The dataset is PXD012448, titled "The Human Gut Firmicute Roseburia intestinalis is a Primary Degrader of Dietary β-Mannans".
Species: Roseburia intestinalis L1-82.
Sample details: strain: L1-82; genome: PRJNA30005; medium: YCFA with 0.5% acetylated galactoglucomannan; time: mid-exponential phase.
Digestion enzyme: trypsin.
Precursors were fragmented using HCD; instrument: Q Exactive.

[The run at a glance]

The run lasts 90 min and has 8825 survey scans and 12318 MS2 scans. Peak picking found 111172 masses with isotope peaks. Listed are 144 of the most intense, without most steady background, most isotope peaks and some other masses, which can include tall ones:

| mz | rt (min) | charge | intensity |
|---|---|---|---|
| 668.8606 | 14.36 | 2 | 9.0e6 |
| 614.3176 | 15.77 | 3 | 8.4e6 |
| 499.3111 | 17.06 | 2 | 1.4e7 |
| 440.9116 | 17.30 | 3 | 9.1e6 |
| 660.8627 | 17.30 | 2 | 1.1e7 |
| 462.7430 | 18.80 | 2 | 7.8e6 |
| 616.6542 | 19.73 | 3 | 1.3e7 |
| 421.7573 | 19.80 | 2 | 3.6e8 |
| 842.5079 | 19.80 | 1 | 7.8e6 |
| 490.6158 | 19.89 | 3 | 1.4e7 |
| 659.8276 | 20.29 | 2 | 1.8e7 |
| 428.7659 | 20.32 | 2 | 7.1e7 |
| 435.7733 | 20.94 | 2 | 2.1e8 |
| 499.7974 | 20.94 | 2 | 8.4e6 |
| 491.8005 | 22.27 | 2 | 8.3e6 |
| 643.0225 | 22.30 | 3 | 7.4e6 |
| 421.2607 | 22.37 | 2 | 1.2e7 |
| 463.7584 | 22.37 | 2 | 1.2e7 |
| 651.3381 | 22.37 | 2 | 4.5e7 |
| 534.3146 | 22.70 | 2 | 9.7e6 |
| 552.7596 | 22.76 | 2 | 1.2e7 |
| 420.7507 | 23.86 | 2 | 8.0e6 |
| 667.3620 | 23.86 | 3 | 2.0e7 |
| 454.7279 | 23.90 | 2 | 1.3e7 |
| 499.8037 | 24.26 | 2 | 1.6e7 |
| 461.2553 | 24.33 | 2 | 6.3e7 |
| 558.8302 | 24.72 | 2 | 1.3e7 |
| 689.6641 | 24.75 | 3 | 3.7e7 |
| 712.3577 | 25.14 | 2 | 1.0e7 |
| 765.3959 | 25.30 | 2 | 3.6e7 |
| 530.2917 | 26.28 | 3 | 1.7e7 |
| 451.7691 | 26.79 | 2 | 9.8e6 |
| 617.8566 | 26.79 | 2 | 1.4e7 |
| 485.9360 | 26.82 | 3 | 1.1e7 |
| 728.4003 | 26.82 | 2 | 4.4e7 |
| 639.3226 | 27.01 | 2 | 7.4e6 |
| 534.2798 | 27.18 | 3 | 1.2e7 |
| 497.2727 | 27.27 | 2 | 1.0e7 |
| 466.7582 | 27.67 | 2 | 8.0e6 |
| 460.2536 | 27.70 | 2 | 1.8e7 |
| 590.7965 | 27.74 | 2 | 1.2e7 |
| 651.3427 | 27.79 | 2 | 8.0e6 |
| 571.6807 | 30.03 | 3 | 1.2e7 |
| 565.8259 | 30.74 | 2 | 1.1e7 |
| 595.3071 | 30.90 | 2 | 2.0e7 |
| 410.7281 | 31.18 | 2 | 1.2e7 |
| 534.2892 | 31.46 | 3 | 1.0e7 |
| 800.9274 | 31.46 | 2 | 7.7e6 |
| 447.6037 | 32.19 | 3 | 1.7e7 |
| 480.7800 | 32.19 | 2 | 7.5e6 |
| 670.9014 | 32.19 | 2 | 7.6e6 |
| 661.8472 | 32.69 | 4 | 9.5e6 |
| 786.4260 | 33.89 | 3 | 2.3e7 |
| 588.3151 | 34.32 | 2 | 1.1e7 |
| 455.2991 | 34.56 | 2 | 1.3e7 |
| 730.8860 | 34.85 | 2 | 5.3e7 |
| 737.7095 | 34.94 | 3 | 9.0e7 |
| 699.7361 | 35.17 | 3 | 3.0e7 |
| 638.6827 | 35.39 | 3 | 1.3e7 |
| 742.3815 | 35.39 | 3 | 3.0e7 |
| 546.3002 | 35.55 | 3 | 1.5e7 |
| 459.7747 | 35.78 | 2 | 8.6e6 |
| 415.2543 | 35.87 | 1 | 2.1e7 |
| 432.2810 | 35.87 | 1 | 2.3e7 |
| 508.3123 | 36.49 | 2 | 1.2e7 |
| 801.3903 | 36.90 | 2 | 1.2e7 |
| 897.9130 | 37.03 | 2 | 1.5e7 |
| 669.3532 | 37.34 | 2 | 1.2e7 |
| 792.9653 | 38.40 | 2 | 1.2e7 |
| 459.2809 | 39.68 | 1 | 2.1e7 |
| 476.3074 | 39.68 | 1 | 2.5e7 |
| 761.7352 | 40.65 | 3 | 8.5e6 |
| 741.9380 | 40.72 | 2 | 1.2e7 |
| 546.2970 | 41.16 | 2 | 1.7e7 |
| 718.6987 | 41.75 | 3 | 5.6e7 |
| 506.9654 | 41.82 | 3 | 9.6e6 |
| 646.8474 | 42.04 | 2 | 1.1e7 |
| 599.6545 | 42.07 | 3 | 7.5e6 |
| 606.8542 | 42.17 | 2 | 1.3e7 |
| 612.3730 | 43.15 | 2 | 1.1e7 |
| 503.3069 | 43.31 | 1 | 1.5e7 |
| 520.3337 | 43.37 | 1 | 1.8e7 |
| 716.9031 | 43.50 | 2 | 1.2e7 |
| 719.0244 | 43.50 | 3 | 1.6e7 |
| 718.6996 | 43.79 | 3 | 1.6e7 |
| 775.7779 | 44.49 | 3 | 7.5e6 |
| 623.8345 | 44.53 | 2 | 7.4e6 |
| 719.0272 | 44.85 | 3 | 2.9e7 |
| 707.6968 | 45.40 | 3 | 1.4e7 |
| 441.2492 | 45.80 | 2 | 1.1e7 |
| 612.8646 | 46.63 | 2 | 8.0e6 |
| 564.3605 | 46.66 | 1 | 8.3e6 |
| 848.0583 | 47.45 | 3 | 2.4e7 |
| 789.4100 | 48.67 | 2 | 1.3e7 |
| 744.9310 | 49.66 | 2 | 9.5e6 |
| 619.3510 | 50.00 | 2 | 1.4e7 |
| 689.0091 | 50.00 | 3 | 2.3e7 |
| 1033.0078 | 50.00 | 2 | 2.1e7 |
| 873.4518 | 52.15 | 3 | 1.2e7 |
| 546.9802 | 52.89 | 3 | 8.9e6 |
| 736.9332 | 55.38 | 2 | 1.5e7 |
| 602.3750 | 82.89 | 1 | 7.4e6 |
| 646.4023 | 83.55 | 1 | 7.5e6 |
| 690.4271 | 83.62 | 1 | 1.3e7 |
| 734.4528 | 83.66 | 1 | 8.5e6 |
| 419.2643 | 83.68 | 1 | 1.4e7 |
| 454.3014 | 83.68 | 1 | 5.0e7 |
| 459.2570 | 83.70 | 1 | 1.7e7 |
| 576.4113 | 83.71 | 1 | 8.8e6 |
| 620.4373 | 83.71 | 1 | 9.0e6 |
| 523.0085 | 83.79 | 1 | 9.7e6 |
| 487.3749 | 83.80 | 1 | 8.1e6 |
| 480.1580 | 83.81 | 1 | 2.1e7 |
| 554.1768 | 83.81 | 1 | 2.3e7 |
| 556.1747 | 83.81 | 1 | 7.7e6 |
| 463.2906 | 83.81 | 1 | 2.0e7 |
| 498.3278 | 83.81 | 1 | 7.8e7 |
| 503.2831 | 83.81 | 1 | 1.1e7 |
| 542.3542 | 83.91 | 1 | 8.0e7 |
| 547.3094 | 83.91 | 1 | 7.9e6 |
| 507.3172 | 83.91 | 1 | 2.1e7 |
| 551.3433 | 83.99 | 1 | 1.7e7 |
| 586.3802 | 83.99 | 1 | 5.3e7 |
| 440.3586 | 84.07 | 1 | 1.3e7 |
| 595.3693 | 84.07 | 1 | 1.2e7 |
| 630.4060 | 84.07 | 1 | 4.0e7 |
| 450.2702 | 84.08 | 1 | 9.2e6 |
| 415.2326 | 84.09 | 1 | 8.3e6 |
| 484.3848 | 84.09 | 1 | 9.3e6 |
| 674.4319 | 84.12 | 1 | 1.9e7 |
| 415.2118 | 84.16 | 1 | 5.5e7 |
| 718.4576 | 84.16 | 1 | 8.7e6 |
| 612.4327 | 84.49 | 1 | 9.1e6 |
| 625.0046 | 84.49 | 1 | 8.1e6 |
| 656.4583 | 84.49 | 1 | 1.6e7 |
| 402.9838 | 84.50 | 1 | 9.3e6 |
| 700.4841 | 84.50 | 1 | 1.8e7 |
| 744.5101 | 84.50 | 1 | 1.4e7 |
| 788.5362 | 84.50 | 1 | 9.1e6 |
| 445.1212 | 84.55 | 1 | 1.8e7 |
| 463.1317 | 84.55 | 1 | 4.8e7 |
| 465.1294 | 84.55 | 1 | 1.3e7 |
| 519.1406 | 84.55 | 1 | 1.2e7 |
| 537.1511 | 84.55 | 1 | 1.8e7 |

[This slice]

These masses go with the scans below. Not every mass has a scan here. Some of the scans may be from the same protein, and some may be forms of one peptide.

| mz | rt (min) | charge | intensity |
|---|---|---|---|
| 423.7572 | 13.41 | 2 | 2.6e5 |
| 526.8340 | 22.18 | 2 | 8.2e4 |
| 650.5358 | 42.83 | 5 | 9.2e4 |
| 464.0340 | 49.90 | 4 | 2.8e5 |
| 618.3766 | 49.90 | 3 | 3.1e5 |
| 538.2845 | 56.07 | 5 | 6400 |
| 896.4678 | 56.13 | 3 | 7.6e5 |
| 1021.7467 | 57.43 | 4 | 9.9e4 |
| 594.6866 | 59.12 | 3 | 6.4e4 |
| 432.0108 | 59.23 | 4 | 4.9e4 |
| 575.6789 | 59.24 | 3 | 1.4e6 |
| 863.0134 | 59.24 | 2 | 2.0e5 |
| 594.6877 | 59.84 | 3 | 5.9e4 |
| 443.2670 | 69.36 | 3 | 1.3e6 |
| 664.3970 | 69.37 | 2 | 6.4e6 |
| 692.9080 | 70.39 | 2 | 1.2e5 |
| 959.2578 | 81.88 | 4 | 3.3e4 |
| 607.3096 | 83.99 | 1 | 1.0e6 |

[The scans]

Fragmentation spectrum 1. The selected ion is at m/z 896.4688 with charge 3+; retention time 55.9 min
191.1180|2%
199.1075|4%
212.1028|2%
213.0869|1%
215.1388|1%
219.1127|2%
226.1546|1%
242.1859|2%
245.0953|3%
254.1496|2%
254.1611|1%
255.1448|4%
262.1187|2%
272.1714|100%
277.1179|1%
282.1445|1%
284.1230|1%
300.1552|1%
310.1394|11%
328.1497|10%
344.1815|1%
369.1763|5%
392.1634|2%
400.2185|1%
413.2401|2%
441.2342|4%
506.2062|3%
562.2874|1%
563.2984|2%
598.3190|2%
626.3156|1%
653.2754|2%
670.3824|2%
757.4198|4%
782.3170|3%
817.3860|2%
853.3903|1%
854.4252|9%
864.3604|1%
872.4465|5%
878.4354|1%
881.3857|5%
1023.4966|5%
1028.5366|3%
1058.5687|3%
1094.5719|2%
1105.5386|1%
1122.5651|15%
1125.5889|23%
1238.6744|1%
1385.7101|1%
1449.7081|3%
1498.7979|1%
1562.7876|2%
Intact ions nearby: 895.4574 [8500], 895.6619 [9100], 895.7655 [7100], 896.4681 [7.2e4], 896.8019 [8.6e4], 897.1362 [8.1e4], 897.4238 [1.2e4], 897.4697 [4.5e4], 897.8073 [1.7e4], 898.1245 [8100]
Interpreted peaks:
y2+ +PR 272.1714
y6+ 670.3824
y7+ +S 757.4198
y8+ +D 872.4465
y10+ +GV 1028.5366
y11+ +P 1125.5889
y11++ 563.2984
y12+ +L 1238.6744
b2+ +KI 242.1859
b8+ 1023.4966
b9+ +V 1122.5651
b12+ +PTE 1449.7081
b13+ +L 1562.7876
y2-H2O+ 254.1611
y2-NH3+ 255.1448
b9-CH4SO+ 1058.5687
b9-NH3+ 1105.5386
b12-CH4SO+ 1385.7101
b13-CH4SO+ 1498.7979
a9+ 1094.5719
int. PT 199.1075
int. DP 213.0869
int. PM(ox) 245.0953
int. PGV 254.1496
int. FN 262.1187
int. FE 277.1179
int. PTE-H2O 310.1394
int. PTE 328.1497
int. TEL 344.1815
int. PGVD 369.1763
int. PM(ox)F 392.1634
int. PTEL 441.2342
int. PM(ox)FN 506.2062
int. PM(ox)FNF 653.2754
int. PM(ox)FNFE 782.3170
Peptide: KIPM(ox)FNFEVPTELPGVDSGILDPR
Confidence: 0.90
Protein: Phosphoenolpyruvate carboxykinase (ATP) (pckA, C7GDF5)

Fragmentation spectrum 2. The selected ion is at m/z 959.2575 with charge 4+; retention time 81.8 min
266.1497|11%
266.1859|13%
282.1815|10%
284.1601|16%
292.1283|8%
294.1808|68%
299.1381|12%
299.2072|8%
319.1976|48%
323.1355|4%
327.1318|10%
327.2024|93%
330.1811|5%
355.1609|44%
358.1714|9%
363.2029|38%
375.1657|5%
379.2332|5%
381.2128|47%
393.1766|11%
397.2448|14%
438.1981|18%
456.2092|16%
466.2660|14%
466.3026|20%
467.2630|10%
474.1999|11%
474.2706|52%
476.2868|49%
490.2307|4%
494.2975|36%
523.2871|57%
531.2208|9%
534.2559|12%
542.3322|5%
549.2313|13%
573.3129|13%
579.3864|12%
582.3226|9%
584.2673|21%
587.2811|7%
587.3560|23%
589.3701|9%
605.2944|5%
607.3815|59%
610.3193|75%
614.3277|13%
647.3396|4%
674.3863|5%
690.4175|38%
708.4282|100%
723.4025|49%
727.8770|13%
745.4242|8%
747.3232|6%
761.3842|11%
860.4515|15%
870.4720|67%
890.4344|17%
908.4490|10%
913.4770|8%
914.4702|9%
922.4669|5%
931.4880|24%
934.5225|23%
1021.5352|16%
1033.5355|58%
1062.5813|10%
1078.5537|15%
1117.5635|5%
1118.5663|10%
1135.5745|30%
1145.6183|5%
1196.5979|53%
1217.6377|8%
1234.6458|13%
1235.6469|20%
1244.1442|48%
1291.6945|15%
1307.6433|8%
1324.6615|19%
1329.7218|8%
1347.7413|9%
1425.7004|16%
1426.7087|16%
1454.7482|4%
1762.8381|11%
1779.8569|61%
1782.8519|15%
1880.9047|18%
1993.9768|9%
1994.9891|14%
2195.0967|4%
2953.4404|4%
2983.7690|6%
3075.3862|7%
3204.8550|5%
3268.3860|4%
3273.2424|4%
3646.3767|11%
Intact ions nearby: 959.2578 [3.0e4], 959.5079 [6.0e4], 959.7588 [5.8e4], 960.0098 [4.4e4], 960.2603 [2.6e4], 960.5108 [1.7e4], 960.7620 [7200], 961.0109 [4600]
Interpreted peaks:
y3+ +TAK 319.1976
y4+ +F 466.2660
y5+ +G 523.2871
y6+ +S 610.3193
y7+ +L 723.4025
y8+ +F 870.4720
y9+ +Y 1033.5355
y10+ +Y 1196.5979
y11+ +Q 1324.6615
y12+ +T 1425.7004
y15+ +PEQ 1779.8569
y15++ 890.4344
y16+ +T 1880.9047
y17+ +L 1993.9768
y22++ 1244.1442
b3+ +NVI 327.2024
b4+ +F 474.2706
b5+ +L 587.3560
b6+ +S 674.3863
b7+ +A 745.4242
b8+ +D 860.4515
b9+ +A 931.4880
b10+ +F 1078.5537
b11+ +G 1135.5745
b12+ +V 1234.6458
b13+ +L 1347.7413
y15-NH3+ 1762.8381
b9-H2O+ 913.4770
b11-H2O+ 1117.5635
b13-H2O+ 1329.7218
a3+ 299.2072
int. PVS-H2O 266.1497
int. PVS 284.1601
int. QY 292.1283
int. PPV 294.1808
int. YY-CO 299.1381
int. YY 327.1318
int. PEQ 355.1609
int. QTQ 358.1714
int. TQY-H2O 375.1657
int. PPVS 381.2128
int. TQY 393.1766
int. PVSI 397.2448
int. TPEQ 456.2092
int. YYF 474.1999
int. PPVSI 494.2975
int. PEQTQ 584.2673
int. PPVSIL 607.3815
b12+ 13C 1235.6469
y12+ 13C 1426.7087
y17+ 13C 1994.9891
Peptide: NVIFLSADAFGVLPPVSILTPEQTQYYFLSGFTAK
Confidence: 0.99
Protein: Phosphoenolpyruvate carboxykinase (ATP) (pckA, C7GDF5)

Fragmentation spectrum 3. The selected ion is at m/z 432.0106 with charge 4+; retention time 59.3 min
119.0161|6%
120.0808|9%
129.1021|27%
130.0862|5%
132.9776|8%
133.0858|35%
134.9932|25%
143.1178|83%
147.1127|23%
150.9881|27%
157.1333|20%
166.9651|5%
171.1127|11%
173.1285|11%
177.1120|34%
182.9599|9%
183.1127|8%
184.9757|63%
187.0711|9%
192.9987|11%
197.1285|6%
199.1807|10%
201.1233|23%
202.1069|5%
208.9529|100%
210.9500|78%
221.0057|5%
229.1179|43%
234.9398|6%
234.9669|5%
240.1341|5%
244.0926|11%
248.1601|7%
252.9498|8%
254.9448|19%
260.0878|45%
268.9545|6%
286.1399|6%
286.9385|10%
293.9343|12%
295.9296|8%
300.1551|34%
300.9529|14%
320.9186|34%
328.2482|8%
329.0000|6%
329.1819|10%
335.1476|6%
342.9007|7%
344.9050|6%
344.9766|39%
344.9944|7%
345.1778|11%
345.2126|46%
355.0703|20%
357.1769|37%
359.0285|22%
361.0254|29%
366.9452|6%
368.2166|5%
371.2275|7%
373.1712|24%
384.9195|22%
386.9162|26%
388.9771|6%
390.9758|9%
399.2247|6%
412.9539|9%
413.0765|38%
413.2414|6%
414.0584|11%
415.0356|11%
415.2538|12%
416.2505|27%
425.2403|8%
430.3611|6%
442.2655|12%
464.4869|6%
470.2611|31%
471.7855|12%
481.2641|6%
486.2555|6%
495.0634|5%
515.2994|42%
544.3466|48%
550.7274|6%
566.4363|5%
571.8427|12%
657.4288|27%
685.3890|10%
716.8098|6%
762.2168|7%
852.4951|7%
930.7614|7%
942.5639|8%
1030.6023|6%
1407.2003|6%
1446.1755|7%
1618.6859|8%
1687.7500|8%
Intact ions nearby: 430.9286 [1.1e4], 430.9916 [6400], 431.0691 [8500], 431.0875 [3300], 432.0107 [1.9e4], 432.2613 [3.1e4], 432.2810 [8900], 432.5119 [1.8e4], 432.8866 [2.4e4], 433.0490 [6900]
Interpreted peaks:
y1+ +K 147.1127
y2+ +T 248.1601
y3+ +P 345.2126
y4+ +A 416.2505
y5+ +K 544.3466
y6+ +L 657.4288
y9+ +GDI 942.5639
y9++ 471.7855
y10++ +S 515.2994
y11++ +L 571.8427
b2+ +GI 171.1127
b4+ +ID 399.2247
b5+ +A 470.2611
y1-H2O+ 129.1021
y1-NH3+ 130.0862
a2+ 143.1178
a4+ 371.2275
a5+ 442.2655
int. SGD 260.0878
int. GDI 286.1399
int. IDA 300.1551
int. LSGD 373.1712
int. IIDA 413.2414
Peptide: GIIDAILSGDILKAPTK
Confidence: 0.99
Protein: Phosphoenolpyruvate carboxykinase (ATP) (pckA, C7GDF5)

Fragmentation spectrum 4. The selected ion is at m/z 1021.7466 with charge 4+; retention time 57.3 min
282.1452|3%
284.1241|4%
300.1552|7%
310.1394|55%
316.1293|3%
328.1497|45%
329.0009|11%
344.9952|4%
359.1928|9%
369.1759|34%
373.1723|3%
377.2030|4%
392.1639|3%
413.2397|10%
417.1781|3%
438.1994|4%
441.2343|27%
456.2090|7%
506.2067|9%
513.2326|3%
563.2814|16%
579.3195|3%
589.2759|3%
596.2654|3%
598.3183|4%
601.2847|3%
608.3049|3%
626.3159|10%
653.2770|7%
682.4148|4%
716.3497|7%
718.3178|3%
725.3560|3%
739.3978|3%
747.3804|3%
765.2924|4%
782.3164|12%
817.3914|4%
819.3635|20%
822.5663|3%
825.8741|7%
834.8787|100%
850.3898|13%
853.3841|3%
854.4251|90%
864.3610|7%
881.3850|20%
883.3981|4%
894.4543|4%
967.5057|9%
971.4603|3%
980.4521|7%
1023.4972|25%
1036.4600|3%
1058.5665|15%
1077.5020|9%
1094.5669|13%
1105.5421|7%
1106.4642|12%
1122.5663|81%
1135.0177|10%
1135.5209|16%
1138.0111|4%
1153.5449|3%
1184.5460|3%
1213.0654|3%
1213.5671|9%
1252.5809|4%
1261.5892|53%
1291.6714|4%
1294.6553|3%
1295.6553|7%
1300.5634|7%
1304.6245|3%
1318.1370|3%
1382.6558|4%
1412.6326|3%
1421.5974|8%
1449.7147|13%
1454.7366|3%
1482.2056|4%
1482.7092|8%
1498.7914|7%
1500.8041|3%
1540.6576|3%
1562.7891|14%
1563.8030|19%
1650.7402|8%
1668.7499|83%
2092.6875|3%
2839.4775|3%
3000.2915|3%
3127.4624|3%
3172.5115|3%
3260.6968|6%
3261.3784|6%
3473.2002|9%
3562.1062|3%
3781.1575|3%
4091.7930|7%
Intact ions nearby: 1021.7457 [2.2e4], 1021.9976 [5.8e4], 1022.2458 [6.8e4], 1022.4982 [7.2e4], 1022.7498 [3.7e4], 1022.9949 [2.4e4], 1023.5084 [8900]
Against scan 1, this peptide measures about 1396.57 Da heavier. The peaks in common include that scan's b8+, b9+, b12+ and b13+. Moved by the same mass, divided by the ion's charge: that scan's y2+ to 1668.7499 (y14+ here), y11++ to 1261.5892 (y23++ here).
Interpreted peaks:
y3+ +ETK 377.2030
y4+ +W 563.2814
y4++ 282.1452
y7+ +ASE 850.3898
y9+ +AD 1036.4600
y11+ +TY 1300.5634
y14+ +PRD 1668.7499
y14++ 834.8787
y19++ 1077.5020
y20++ +D 1135.0177
y21++ +V 1184.5460
y22++ +G 1213.0654
y23++ +P 1261.5892
y24++ +L 1318.1370
y25++ +E 1382.6558
b6+ 747.3804
b7+ +F 894.4543
b8+ +E 1023.4972
b9+ +V 1122.5663
b12+ +PTE 1449.7147
b12++ 725.3560
b13+ +L 1562.7891
y3-H2O+ 359.1928
y14-H2O+ 1650.7402
y14-H2O++ 825.8741
y23-H2O++ 1252.5809
y29-H2O+ 3172.5115
b9-CH4SO+ 1058.5665
b9-NH3+ 1105.5421
b12-H2O++ 716.3497
b13-CH4SO+ 1498.7914
a9+ 1094.5669
int. PTE-H2O 310.1394
int. EW 316.1293
int. PTE 328.1497
int. PGVD 369.1759
int. DSGI 373.1723
int. PM(ox)F 392.1639
int. WET 417.1781
int. PTEL 441.2343
int. PGVDS 456.2090
int. PM(ox)FN 506.2067
int. PGVDSG 513.2326
int. PM(ox)FNF 653.2770
int. PM(ox)FNFE 782.3164
y20++ 13C 1135.5209
b13+ 13C 1563.8030
Peptide: KIPM(ox)FNFEVPTELPGVDSGILDPRDTYADASEWETK
Confidence: 0.99
Protein: Phosphoenolpyruvate carboxykinase (ATP) (pckA, C7GDF5)

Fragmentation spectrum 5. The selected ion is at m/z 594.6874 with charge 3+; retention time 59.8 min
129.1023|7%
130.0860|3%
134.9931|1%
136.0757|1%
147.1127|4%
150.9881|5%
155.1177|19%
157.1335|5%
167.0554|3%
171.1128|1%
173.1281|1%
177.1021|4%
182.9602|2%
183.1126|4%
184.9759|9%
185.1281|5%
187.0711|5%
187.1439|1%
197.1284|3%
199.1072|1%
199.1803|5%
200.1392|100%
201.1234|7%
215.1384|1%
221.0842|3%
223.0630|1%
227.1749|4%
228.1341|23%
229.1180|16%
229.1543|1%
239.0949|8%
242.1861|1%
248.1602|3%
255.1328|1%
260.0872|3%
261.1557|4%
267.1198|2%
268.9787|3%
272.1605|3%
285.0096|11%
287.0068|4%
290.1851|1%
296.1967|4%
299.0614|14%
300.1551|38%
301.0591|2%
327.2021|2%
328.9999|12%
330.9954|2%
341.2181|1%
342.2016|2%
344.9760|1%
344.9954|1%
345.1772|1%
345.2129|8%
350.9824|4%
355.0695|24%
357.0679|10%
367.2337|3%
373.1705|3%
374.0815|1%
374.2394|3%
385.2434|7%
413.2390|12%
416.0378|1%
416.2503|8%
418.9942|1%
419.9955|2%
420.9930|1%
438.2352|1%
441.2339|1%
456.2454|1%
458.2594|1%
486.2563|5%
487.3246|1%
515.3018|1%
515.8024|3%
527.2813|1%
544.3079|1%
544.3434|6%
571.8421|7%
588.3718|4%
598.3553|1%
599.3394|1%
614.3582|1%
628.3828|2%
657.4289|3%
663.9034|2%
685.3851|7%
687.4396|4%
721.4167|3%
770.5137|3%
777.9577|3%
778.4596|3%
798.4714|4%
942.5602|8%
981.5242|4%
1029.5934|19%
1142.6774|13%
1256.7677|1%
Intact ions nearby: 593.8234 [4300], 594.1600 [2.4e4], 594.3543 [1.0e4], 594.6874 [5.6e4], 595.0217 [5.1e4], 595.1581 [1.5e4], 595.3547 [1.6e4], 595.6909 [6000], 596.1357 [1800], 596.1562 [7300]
Relative to scan 3, the neutral mass is about 57.03 Da heavier. Shared peaks include that scan's y2+, y3+, y4+, y5+, y6+, y9+, y10++ and y11++. Shifted by that mass: scan 3's b2+ to 228.1341, b4+ to 456.2454, b5+ to 527.2813.
Interpreted peaks:
y1+ +K 147.1127
y2+ +T 248.1602
y3+ +P 345.2129
y4+ +A 416.2503
y5+ +K 544.3434
y6+ +L 657.4289
y7+ +I 770.5137
y9+ +GD 942.5602
y10+ +S 1029.5934
y10++ 515.3018
y11+ +L 1142.6774
y11++ 571.8421
y12++ +I 628.3828
y13++ +A 663.9034
y14++ +D 721.4167
y15++ +I 777.9577
b2+ +(cam)-GI 228.1341
b3+ +I 341.2181
b4+ +D 456.2454
b5+ +A 527.2813
y1-H2O+ 129.1023
y1-NH3+ 130.0860
y3-H2O+ 327.2021
b4-H2O+ 438.2352
a2+ 200.1392
int. SGD 260.0872
int. IDA 300.1551
int. IID 342.2016
int. LSGD 373.1705
int. AILS 385.2434
int. IIDA 413.2390
y15++ 13C 778.4596
Peptide: (cam)-GIIDAILSGDILKAPTK
Confidence: 0.65
Protein: Phosphoenolpyruvate carboxykinase (ATP) (pckA, C7GDF5), if the peptide is right

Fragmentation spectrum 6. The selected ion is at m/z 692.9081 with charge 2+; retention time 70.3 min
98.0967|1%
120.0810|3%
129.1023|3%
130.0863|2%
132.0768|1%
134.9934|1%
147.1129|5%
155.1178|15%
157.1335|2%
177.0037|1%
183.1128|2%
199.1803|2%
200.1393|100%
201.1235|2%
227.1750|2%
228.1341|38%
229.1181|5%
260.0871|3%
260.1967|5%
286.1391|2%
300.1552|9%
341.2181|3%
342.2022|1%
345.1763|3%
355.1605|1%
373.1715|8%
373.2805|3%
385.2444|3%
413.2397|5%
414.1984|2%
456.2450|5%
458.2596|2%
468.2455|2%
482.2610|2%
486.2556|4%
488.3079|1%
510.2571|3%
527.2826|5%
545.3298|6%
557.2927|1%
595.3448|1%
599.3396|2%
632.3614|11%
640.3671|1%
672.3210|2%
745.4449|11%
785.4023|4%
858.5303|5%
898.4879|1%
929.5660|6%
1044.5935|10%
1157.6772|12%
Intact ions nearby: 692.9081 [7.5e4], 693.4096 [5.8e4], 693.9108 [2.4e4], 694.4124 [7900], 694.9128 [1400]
Interpreted peaks:
y1+ +K 147.1129
y2+ +L 260.1967
y3+ +I 373.2805
y4+ +D 488.3079
y5+ +G 545.3298
y6+ +S 632.3614
y7+ +L 745.4449
y8+ +I 858.5303
y9+ +A 929.5660
y10+ +D 1044.5935
y11+ +I 1157.6772
b2+ +(cam)-GI 228.1341
b3+ +I 341.2181
b4+ +D 456.2450
b5+ +A 527.2826
b6+ +I 640.3671
y1-H2O+ 129.1023
y1-NH3+ 130.0863
a2+ 200.1393
int. LS-H2O 183.1128
int. II-CO 199.1803
int. LS 201.1235
int. II 227.1750
int. ID 229.1181
int. SGD 260.0871
int. GDI 286.1391
int. IDA 300.1552
int. IID 342.2022
int. LSGD 373.1715
int. AILS 385.2444
int. IIDA 413.2397
Peptide: (cam)-GIIDAILSGDILK
Confidence: 0.70
Protein: Phosphoenolpyruvate carboxykinase (ATP) (pckA, C7GDF5), if the peptide is right

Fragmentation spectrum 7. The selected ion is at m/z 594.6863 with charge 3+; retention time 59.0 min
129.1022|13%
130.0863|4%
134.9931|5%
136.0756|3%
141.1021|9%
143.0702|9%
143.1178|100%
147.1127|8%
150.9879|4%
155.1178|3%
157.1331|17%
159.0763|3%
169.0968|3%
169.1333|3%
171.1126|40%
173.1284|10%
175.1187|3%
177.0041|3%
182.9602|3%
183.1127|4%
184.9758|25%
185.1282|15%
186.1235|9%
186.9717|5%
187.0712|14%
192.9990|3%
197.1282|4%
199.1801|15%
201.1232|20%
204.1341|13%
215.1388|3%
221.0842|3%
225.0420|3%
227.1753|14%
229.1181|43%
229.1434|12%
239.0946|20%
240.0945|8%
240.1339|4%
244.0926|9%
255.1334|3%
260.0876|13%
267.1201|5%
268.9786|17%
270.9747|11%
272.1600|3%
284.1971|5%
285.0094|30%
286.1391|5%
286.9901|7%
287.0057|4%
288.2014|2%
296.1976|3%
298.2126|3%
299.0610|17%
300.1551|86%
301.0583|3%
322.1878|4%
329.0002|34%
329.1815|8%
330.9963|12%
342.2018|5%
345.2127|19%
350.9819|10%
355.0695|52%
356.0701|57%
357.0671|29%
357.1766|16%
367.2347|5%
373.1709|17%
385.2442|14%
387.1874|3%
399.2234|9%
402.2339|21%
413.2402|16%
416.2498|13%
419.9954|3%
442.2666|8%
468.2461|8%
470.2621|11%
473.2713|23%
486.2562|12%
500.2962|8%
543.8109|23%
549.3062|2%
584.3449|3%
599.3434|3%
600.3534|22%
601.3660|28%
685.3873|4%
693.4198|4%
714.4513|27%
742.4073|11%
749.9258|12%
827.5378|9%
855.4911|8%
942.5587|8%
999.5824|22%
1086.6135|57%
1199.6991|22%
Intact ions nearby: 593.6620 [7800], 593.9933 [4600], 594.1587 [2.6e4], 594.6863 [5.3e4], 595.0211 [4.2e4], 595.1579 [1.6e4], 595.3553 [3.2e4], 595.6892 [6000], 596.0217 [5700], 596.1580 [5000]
Against scan 3, this peptide measures about 57.02 Da heavier. Shared peaks include scan 3's b2+, b4+, b5+, y1+, y3+ and y4+. Shifted by that mass, divided by the ion's charge: scan 3's y5+ to 601.3660, y6+ to 714.4513, y9+ to 999.5824, y9++ to 500.2962, y10++ to 543.8109.
Interpreted peaks:
y1+ +K 147.1127
y3+ +PT 345.2127
y4+ +A 416.2498
y5+ +K(cam) 601.3660
y6+ +L 714.4513
y7+ +I 827.5378
y8+ +D 942.5587
y9+ +G 999.5824
y9++ 500.2962
y10+ +S 1086.6135
y10++ 543.8109
y11+ +L 1199.6991
y11++ 600.3534
y14++ +DAI 749.9258
b2+ +GI 171.1126
b3+ +I 284.1971
b4+ +D 399.2234
b5+ +A 470.2621
y1-H2O+ 129.1022
y1-NH3+ 130.0863
y5-NH3+ 584.3449
a2+ 143.1178
a5+ 442.2666
int. SGD 260.0876
int. GDI 286.1391
int. AIL 298.2126
int. IDA 300.1551
int. IID 342.2018
int. LSGD 373.1709
int. AILS 385.2442
int. IIDA 413.2402
Peptide: GIIDAILSGDILK(cam)APTK
Confidence: 0.70
Protein: Phosphoenolpyruvate carboxykinase (ATP) (pckA, C7GDF5), if the peptide is right

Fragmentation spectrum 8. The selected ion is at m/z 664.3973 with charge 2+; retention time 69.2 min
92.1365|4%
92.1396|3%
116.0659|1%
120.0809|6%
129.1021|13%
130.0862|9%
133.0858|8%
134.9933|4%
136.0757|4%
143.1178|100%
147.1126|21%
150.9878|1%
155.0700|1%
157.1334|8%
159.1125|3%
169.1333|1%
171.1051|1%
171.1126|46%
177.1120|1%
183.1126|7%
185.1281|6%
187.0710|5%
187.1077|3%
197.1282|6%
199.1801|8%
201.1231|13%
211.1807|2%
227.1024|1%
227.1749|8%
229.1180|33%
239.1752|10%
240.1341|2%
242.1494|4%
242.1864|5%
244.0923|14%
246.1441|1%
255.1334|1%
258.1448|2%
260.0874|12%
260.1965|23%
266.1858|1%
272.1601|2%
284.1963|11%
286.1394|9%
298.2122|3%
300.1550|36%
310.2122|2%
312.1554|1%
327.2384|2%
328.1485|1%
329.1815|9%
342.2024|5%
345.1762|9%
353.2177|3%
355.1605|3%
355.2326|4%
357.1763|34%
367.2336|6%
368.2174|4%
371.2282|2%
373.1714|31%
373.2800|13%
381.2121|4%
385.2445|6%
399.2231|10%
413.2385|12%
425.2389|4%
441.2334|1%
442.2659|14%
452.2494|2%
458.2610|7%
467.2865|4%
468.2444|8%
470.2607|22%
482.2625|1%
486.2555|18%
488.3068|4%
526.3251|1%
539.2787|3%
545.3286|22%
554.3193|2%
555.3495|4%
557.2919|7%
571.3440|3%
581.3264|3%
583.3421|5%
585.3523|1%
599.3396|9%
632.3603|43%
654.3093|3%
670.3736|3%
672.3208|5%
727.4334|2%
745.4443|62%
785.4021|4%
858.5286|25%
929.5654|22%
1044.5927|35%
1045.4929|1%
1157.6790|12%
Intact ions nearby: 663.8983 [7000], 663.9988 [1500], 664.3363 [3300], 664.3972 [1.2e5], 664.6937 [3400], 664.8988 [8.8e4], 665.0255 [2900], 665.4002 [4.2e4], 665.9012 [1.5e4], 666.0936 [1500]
Relative to scan 3, the neutral mass is about 397.23 Da lighter. Recurring here: scan 3's b2+, b4+, b5+ and y1+. Moved by the same mass: scan 3's y6+ to 260.1965 (y2+ here), y9+ to 545.3286 (y5+ here).
Interpreted peaks:
y1+ +K 147.1126
y2+ +L 260.1965
y3+ +I 373.2800
y4+ +D 488.3068
y5+ +G 545.3286
y6+ +S 632.3603
y7+ +L 745.4443
y8+ +I 858.5286
y9+ +A 929.5654
y10+ +D 1044.5927
y11+ +I 1157.6790
b2+ +GI 171.1126
b3+ +I 284.1963
b4+ +D 399.2231
b5+ +A 470.2607
b6+ +I 583.3421
y1-H2O+ 129.1021
y1-NH3+ 130.0862
y2-H2O+ 242.1864
y7-H2O+ 727.4334
b3-H2O+ 266.1858
b4-H2O+ 381.2121
b5-H2O+ 452.2494
a2+ 143.1178
a4+ 371.2282
a5+ 442.2659
a6+ 555.3495
int. AI-CO 157.1334
int. LS-H2O 183.1126
int. AI 185.1281
int. DA 187.0710
int. II-CO 199.1801
int. LS 201.1231
int. II 227.1749
int. ID 229.1180
int. LSG-H2O 240.1341
int. LSG 258.1448
int. SGD 260.0874
int. GDI 286.1394
int. AIL 298.2122
int. IDA 300.1550
int. IID 342.2024
int. LSGD 373.1714
int. AILS 385.2445
int. IIDA 413.2385
Peptide: GIIDAILSGDILK
Confidence: 0.99
Protein: Phosphoenolpyruvate carboxykinase (ATP) (pckA, C7GDF5)

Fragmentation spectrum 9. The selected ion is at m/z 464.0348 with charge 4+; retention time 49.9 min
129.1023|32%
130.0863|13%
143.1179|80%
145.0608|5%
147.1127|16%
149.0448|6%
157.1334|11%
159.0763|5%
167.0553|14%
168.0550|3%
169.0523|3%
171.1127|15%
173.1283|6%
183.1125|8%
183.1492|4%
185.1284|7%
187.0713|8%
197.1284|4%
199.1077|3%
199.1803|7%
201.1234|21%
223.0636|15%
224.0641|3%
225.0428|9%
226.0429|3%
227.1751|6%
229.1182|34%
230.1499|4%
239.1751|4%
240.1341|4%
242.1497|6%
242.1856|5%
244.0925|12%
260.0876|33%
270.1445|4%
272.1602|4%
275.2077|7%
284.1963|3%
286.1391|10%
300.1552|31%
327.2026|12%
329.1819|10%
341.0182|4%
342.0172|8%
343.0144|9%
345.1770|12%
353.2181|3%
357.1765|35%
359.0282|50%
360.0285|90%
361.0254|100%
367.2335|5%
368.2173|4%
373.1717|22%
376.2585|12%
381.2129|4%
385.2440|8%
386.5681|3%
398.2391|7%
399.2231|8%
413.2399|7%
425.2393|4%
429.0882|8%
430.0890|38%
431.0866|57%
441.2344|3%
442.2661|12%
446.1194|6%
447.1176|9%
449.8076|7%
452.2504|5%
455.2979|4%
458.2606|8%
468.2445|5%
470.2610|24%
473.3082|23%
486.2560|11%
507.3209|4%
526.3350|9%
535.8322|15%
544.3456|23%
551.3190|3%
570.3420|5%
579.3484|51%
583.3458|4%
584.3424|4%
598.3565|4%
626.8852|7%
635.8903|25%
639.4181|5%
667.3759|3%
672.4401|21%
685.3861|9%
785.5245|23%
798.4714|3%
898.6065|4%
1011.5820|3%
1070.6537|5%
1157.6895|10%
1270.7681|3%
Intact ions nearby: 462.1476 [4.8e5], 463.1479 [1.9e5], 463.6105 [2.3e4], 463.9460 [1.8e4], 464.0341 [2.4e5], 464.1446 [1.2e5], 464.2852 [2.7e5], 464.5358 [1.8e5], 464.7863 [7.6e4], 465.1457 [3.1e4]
Against scan 3, this peptide measures about 128.10 Da heavier. The peaks in common include scan 3's b2+, b4+, b5+ and y1+. Moved by the same mass: scan 3's y2+ to 376.2585 (y3+ here), y3+ to 473.3082 (y4+ here), y4+ to 544.3456 (y5+ here), y5+ to 672.4401 (y6+ here), y6+ to 785.5245 (y7+ here).
Interpreted peaks:
y1+ +K 147.1127
y2+ +K 275.2077
y3+ +T 376.2585
y4+ +P 473.3082
y5+ +A 544.3456
y6+ +K 672.4401
y7+ +L 785.5245
y8+ +I 898.6065
y8++ 449.8076
y9++ +D 507.3209
y10+ +G 1070.6537
y10++ 535.8322
y11+ +S 1157.6895
y11++ 579.3484
y11+++ 386.5681
y12+ +L 1270.7681
y12++ 635.8903
b2+ +GI 171.1127
b3+ +I 284.1963
b4+ +D 399.2231
b5+ +A 470.2610
b6+ +I 583.3458
y1-H2O+ 129.1023
y1-NH3+ 130.0863
y4-H2O+ 455.2979
y5-H2O+ 526.3350
y11-H2O++ 570.3420
y12-H2O++ 626.8852
b4-H2O+ 381.2129
b5-H2O+ 452.2504
a2+ 143.1179
a5+ 442.2661
int. SGD 260.0876
int. APT 270.1445
int. GDI 286.1391
int. IDA 300.1552
int. PTK 327.2026
int. LSGD 373.1717
int. AILS 385.2440
int. KAPT 398.2391
int. IIDA 413.2399
Peptide: GIIDAILSGDILKAPTKK
Confidence: 0.99
Protein: Phosphoenolpyruvate carboxykinase (ATP) (pckA, C7GDF5)

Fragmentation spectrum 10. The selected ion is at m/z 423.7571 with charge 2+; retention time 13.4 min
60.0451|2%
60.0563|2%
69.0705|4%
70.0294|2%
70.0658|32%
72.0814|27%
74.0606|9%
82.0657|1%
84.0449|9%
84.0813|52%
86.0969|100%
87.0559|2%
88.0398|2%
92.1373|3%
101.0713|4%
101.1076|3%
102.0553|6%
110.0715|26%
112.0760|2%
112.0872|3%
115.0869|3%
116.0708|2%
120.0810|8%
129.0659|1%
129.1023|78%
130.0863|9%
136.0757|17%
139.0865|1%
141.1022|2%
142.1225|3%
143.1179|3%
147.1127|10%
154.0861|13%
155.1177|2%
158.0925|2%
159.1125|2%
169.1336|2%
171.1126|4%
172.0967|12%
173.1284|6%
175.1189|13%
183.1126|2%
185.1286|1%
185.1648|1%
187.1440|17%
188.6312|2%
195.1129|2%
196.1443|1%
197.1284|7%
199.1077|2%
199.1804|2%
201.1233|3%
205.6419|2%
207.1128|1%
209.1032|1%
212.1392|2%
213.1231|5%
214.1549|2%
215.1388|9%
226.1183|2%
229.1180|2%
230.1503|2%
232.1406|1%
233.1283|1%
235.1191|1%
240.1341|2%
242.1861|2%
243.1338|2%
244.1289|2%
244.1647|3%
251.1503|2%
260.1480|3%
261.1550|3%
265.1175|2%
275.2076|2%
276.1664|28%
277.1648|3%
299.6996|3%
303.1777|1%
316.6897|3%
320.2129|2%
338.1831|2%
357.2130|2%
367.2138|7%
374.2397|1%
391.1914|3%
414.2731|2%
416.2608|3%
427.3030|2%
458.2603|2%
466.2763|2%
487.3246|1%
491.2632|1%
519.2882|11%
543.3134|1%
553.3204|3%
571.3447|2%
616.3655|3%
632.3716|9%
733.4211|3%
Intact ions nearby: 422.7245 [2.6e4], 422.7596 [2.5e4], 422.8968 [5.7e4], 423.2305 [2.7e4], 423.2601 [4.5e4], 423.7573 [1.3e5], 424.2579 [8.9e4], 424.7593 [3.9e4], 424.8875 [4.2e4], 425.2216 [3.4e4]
Interpreted peaks:
y1+ +R 175.1189
y2+ +T 276.1664
y3+ +D 391.1914
y4+ +K 519.2882
y4++ 260.1480
y5+ +I 632.3716
y5++ 316.6897
y6+ +T 733.4211
y6++ 367.2138
b2+ +IT 215.1388
b5+ +IKD 571.3447
y1-NH3+ 158.0925
b2-H2O+ 197.1284
a2+ 187.1440
int. IKD 357.2130
int. TIKD 458.2603
T immonium 74.0606
K-NH3 immonium 84.0813
L/I immonium 86.0969
D immonium 88.0398
K immonium 101.1076
R-NH3 immonium 112.0872
Peptide: ITIKDTR
Confidence: 0.99
Protein: Phosphoenolpyruvate carboxykinase (ATP) (pckA, C7GDF5)

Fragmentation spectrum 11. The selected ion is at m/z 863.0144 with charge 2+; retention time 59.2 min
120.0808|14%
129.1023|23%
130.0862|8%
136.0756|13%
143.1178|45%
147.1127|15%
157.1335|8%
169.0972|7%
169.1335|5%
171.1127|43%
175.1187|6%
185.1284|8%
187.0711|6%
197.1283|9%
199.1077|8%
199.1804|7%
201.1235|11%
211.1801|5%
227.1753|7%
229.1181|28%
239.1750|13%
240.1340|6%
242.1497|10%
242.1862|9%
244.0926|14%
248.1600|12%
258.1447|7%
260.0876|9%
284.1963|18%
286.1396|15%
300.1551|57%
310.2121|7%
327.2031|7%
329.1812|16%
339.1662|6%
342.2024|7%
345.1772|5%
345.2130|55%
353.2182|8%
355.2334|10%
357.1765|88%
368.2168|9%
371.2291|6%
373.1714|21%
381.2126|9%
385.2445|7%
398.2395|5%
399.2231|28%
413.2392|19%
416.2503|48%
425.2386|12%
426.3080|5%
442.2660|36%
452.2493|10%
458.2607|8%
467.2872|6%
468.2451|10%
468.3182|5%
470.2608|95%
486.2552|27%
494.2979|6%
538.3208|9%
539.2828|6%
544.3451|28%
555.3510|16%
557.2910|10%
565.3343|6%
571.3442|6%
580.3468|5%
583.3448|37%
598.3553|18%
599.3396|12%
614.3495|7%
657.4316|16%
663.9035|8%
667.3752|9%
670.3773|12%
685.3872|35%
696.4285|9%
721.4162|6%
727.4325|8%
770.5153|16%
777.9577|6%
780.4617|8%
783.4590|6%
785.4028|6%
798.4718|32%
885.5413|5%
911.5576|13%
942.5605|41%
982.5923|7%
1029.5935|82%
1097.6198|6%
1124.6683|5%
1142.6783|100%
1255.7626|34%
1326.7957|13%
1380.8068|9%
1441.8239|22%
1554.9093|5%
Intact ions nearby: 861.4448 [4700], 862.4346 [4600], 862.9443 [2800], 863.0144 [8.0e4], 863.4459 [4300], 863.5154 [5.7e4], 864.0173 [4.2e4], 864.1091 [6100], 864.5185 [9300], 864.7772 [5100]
The same neutral mass as scan 3, in a different charge state and at about the same time. The peaks in common include that scan's b5+, y1+, y2+, y3+, y4+, y5+, y6+ and y9+.
Interpreted peaks:
y1+ +K 147.1127
y2+ +T 248.1600
y3+ +P 345.2130
y4+ +A 416.2503
y5+ +K 544.3451
y6+ +L 657.4316
y7+ +I 770.5153
y8+ +D 885.5413
y9+ +G 942.5605
y10+ +S 1029.5935
y11+ +L 1142.6783
y12+ +I 1255.7626
y13+ +A 1326.7957
y13++ 663.9035
y14+ +D 1441.8239
y14++ 721.4162
y15+ +I 1554.9093
y15++ 777.9577
b2+ +GI 171.1127
b3+ +I 284.1963
b4+ +D 399.2231
b5+ +A 470.2608
b6+ +I 583.3448
b7+ +L 696.4285
b8+ +S 783.4590
b14+ 1380.8068
y1-H2O+ 129.1023
y1-NH3+ 130.0862
y3-H2O+ 327.2031
y4-H2O+ 398.2395
y11-H2O+ 1124.6683
b4-H2O+ 381.2126
b5-H2O+ 452.2493
b6-H2O+ 565.3343
a2+ 143.1178
a4+ 371.2291
a5+ 442.2660
a6+ 555.3510
int. AI-CO 157.1335
int. AP 169.0972
int. AI 185.1284
int. DA 187.0711
int. PT 199.1077
int. II-CO 199.1804
int. LS 201.1235
int. II 227.1753
int. ID 229.1181
int. LSG-H2O 240.1340
int. LK 242.1862
int. LSG 258.1447
int. SGD 260.0876
int. GDI 286.1396
int. IDA 300.1551
int. IID 342.2024
int. LSGD 373.1714
int. AILS 385.2445
int. IIDA 413.2392
int. ILKA 426.3080
Peptide: GIIDAILSGDILKAPTK
Confidence: 0.99
Protein: Phosphoenolpyruvate carboxykinase (ATP) (pckA, C7GDF5)

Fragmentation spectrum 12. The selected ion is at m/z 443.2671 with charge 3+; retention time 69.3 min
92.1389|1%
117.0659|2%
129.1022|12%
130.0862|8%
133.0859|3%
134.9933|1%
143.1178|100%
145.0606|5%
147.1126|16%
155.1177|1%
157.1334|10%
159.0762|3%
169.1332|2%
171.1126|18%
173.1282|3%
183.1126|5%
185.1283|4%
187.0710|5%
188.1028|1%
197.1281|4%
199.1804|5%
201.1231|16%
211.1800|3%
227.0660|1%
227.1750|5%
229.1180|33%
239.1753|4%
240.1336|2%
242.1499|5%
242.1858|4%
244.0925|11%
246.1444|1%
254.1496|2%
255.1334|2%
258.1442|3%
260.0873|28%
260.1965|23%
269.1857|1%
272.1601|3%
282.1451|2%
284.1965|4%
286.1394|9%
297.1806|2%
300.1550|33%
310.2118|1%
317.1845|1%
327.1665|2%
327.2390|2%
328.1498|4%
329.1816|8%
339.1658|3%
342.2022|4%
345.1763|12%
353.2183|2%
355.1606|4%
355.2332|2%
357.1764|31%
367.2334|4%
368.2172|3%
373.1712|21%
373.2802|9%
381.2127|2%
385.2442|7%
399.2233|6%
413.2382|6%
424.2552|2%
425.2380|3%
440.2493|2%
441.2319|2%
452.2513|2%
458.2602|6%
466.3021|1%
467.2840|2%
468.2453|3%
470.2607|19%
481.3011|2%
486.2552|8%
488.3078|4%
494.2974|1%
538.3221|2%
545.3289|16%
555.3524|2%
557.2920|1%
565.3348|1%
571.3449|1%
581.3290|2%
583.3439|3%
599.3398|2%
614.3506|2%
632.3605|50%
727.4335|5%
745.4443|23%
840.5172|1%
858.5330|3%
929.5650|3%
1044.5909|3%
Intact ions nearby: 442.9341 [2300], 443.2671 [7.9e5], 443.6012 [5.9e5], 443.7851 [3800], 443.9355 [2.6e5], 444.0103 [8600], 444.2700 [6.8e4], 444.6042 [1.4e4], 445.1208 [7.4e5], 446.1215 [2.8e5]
Same neutral mass as scan 8, in a different charge state and at about the same time. The peaks in common include that scan's y3+, y4+, y5+, y6+, y7+, y8+, y9+ and y10+.
Interpreted peaks:
y1+ +K 147.1126
y2+ +L 260.1965
y3+ +I 373.2802
y4+ +D 488.3078
y5+ +G 545.3289
y6+ +S 632.3605
y7+ +L 745.4443
y8+ +I 858.5330
y9+ +A 929.5650
y10+ +D 1044.5909
y12+++ +II 424.2552
b2+ +GI 171.1126
b3+ +I 284.1965
b4+ +D 399.2233
b5+ +A 470.2607
b6+ +I 583.3439
y1-H2O+ 129.1022
y1-NH3+ 130.0862
y2-H2O+ 242.1858
y6-H2O+ 614.3506
y7-H2O+ 727.4335
y8-H2O+ 840.5172
b4-H2O+ 381.2127
b5-H2O+ 452.2513
b6-H2O+ 565.3348
a2+ 143.1178
a6+ 555.3524
int. SG-CO 117.0659
int. SG 145.0606
int. AI-CO 157.1334
int. DA-CO 159.0762
int. LS-CO 173.1282
int. LS-H2O 183.1126
int. AI 185.1283
int. DA 187.0710
int. II-CO 199.1804
int. LS 201.1231
int. II 227.1750
int. ID 229.1180
int. LSG-H2O 240.1336
int. LSG 258.1442
int. SGD 260.0873
int. GDI 286.1394
int. IDA 300.1550
int. IID 342.2022
int. LSGD 373.1712
int. AILS 385.2442
int. IIDA 413.2382
Peptide: GIIDAILSGDILK
Confidence: 0.99
Protein: Phosphoenolpyruvate carboxykinase (ATP) (pckA, C7GDF5)

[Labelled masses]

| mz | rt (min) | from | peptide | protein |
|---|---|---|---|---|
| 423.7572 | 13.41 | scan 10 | ITIKDTR | pckA |
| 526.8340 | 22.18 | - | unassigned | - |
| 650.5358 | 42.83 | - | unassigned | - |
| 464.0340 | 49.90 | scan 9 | GIIDAILSGDILKAPTKK | pckA |
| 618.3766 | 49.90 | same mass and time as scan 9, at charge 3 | GIIDAILSGDILKAPTKK | pckA |
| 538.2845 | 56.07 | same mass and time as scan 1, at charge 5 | KIPM(ox)FNFEVPTELPGVDSGILDPR | pckA |
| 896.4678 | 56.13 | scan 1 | KIPM(ox)FNFEVPTELPGVDSGILDPR | pckA |
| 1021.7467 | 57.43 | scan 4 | KIPM(ox)FNFEVPTELPGVDSGILDPRDTYADASEWETK | pckA |
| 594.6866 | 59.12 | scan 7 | GIIDAILSGDILK(cam)APTK (uncertain) | pckA, if the peptide is right |
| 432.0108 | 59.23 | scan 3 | GIIDAILSGDILKAPTK | pckA |
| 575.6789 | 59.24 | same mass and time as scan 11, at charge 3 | GIIDAILSGDILKAPTK | pckA |
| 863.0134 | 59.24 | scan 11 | GIIDAILSGDILKAPTK | pckA |
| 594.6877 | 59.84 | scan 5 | (cam)-GIIDAILSGDILKAPTK (uncertain) | pckA, if the peptide is right |
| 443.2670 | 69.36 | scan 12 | GIIDAILSGDILK | pckA |
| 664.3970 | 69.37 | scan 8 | GIIDAILSGDILK | pckA |
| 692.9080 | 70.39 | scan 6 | (cam)-GIIDAILSGDILK (uncertain) | pckA, if the peptide is right |
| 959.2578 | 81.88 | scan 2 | NVIFLSADAFGVLPPVSILTPEQTQYYFLSGFTAK | pckA |
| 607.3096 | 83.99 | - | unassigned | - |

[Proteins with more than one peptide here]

- Scans 1, 2, 3, 4, 8, 9, 10, 11 and 12: 7 peptides of Phosphoenolpyruvate carboxykinase (ATP) (pckA, C7GDF5). These scans cover residues 350-384 and 444-503 of its 534 residues. Scans 5, 6 and 7 may belong here too.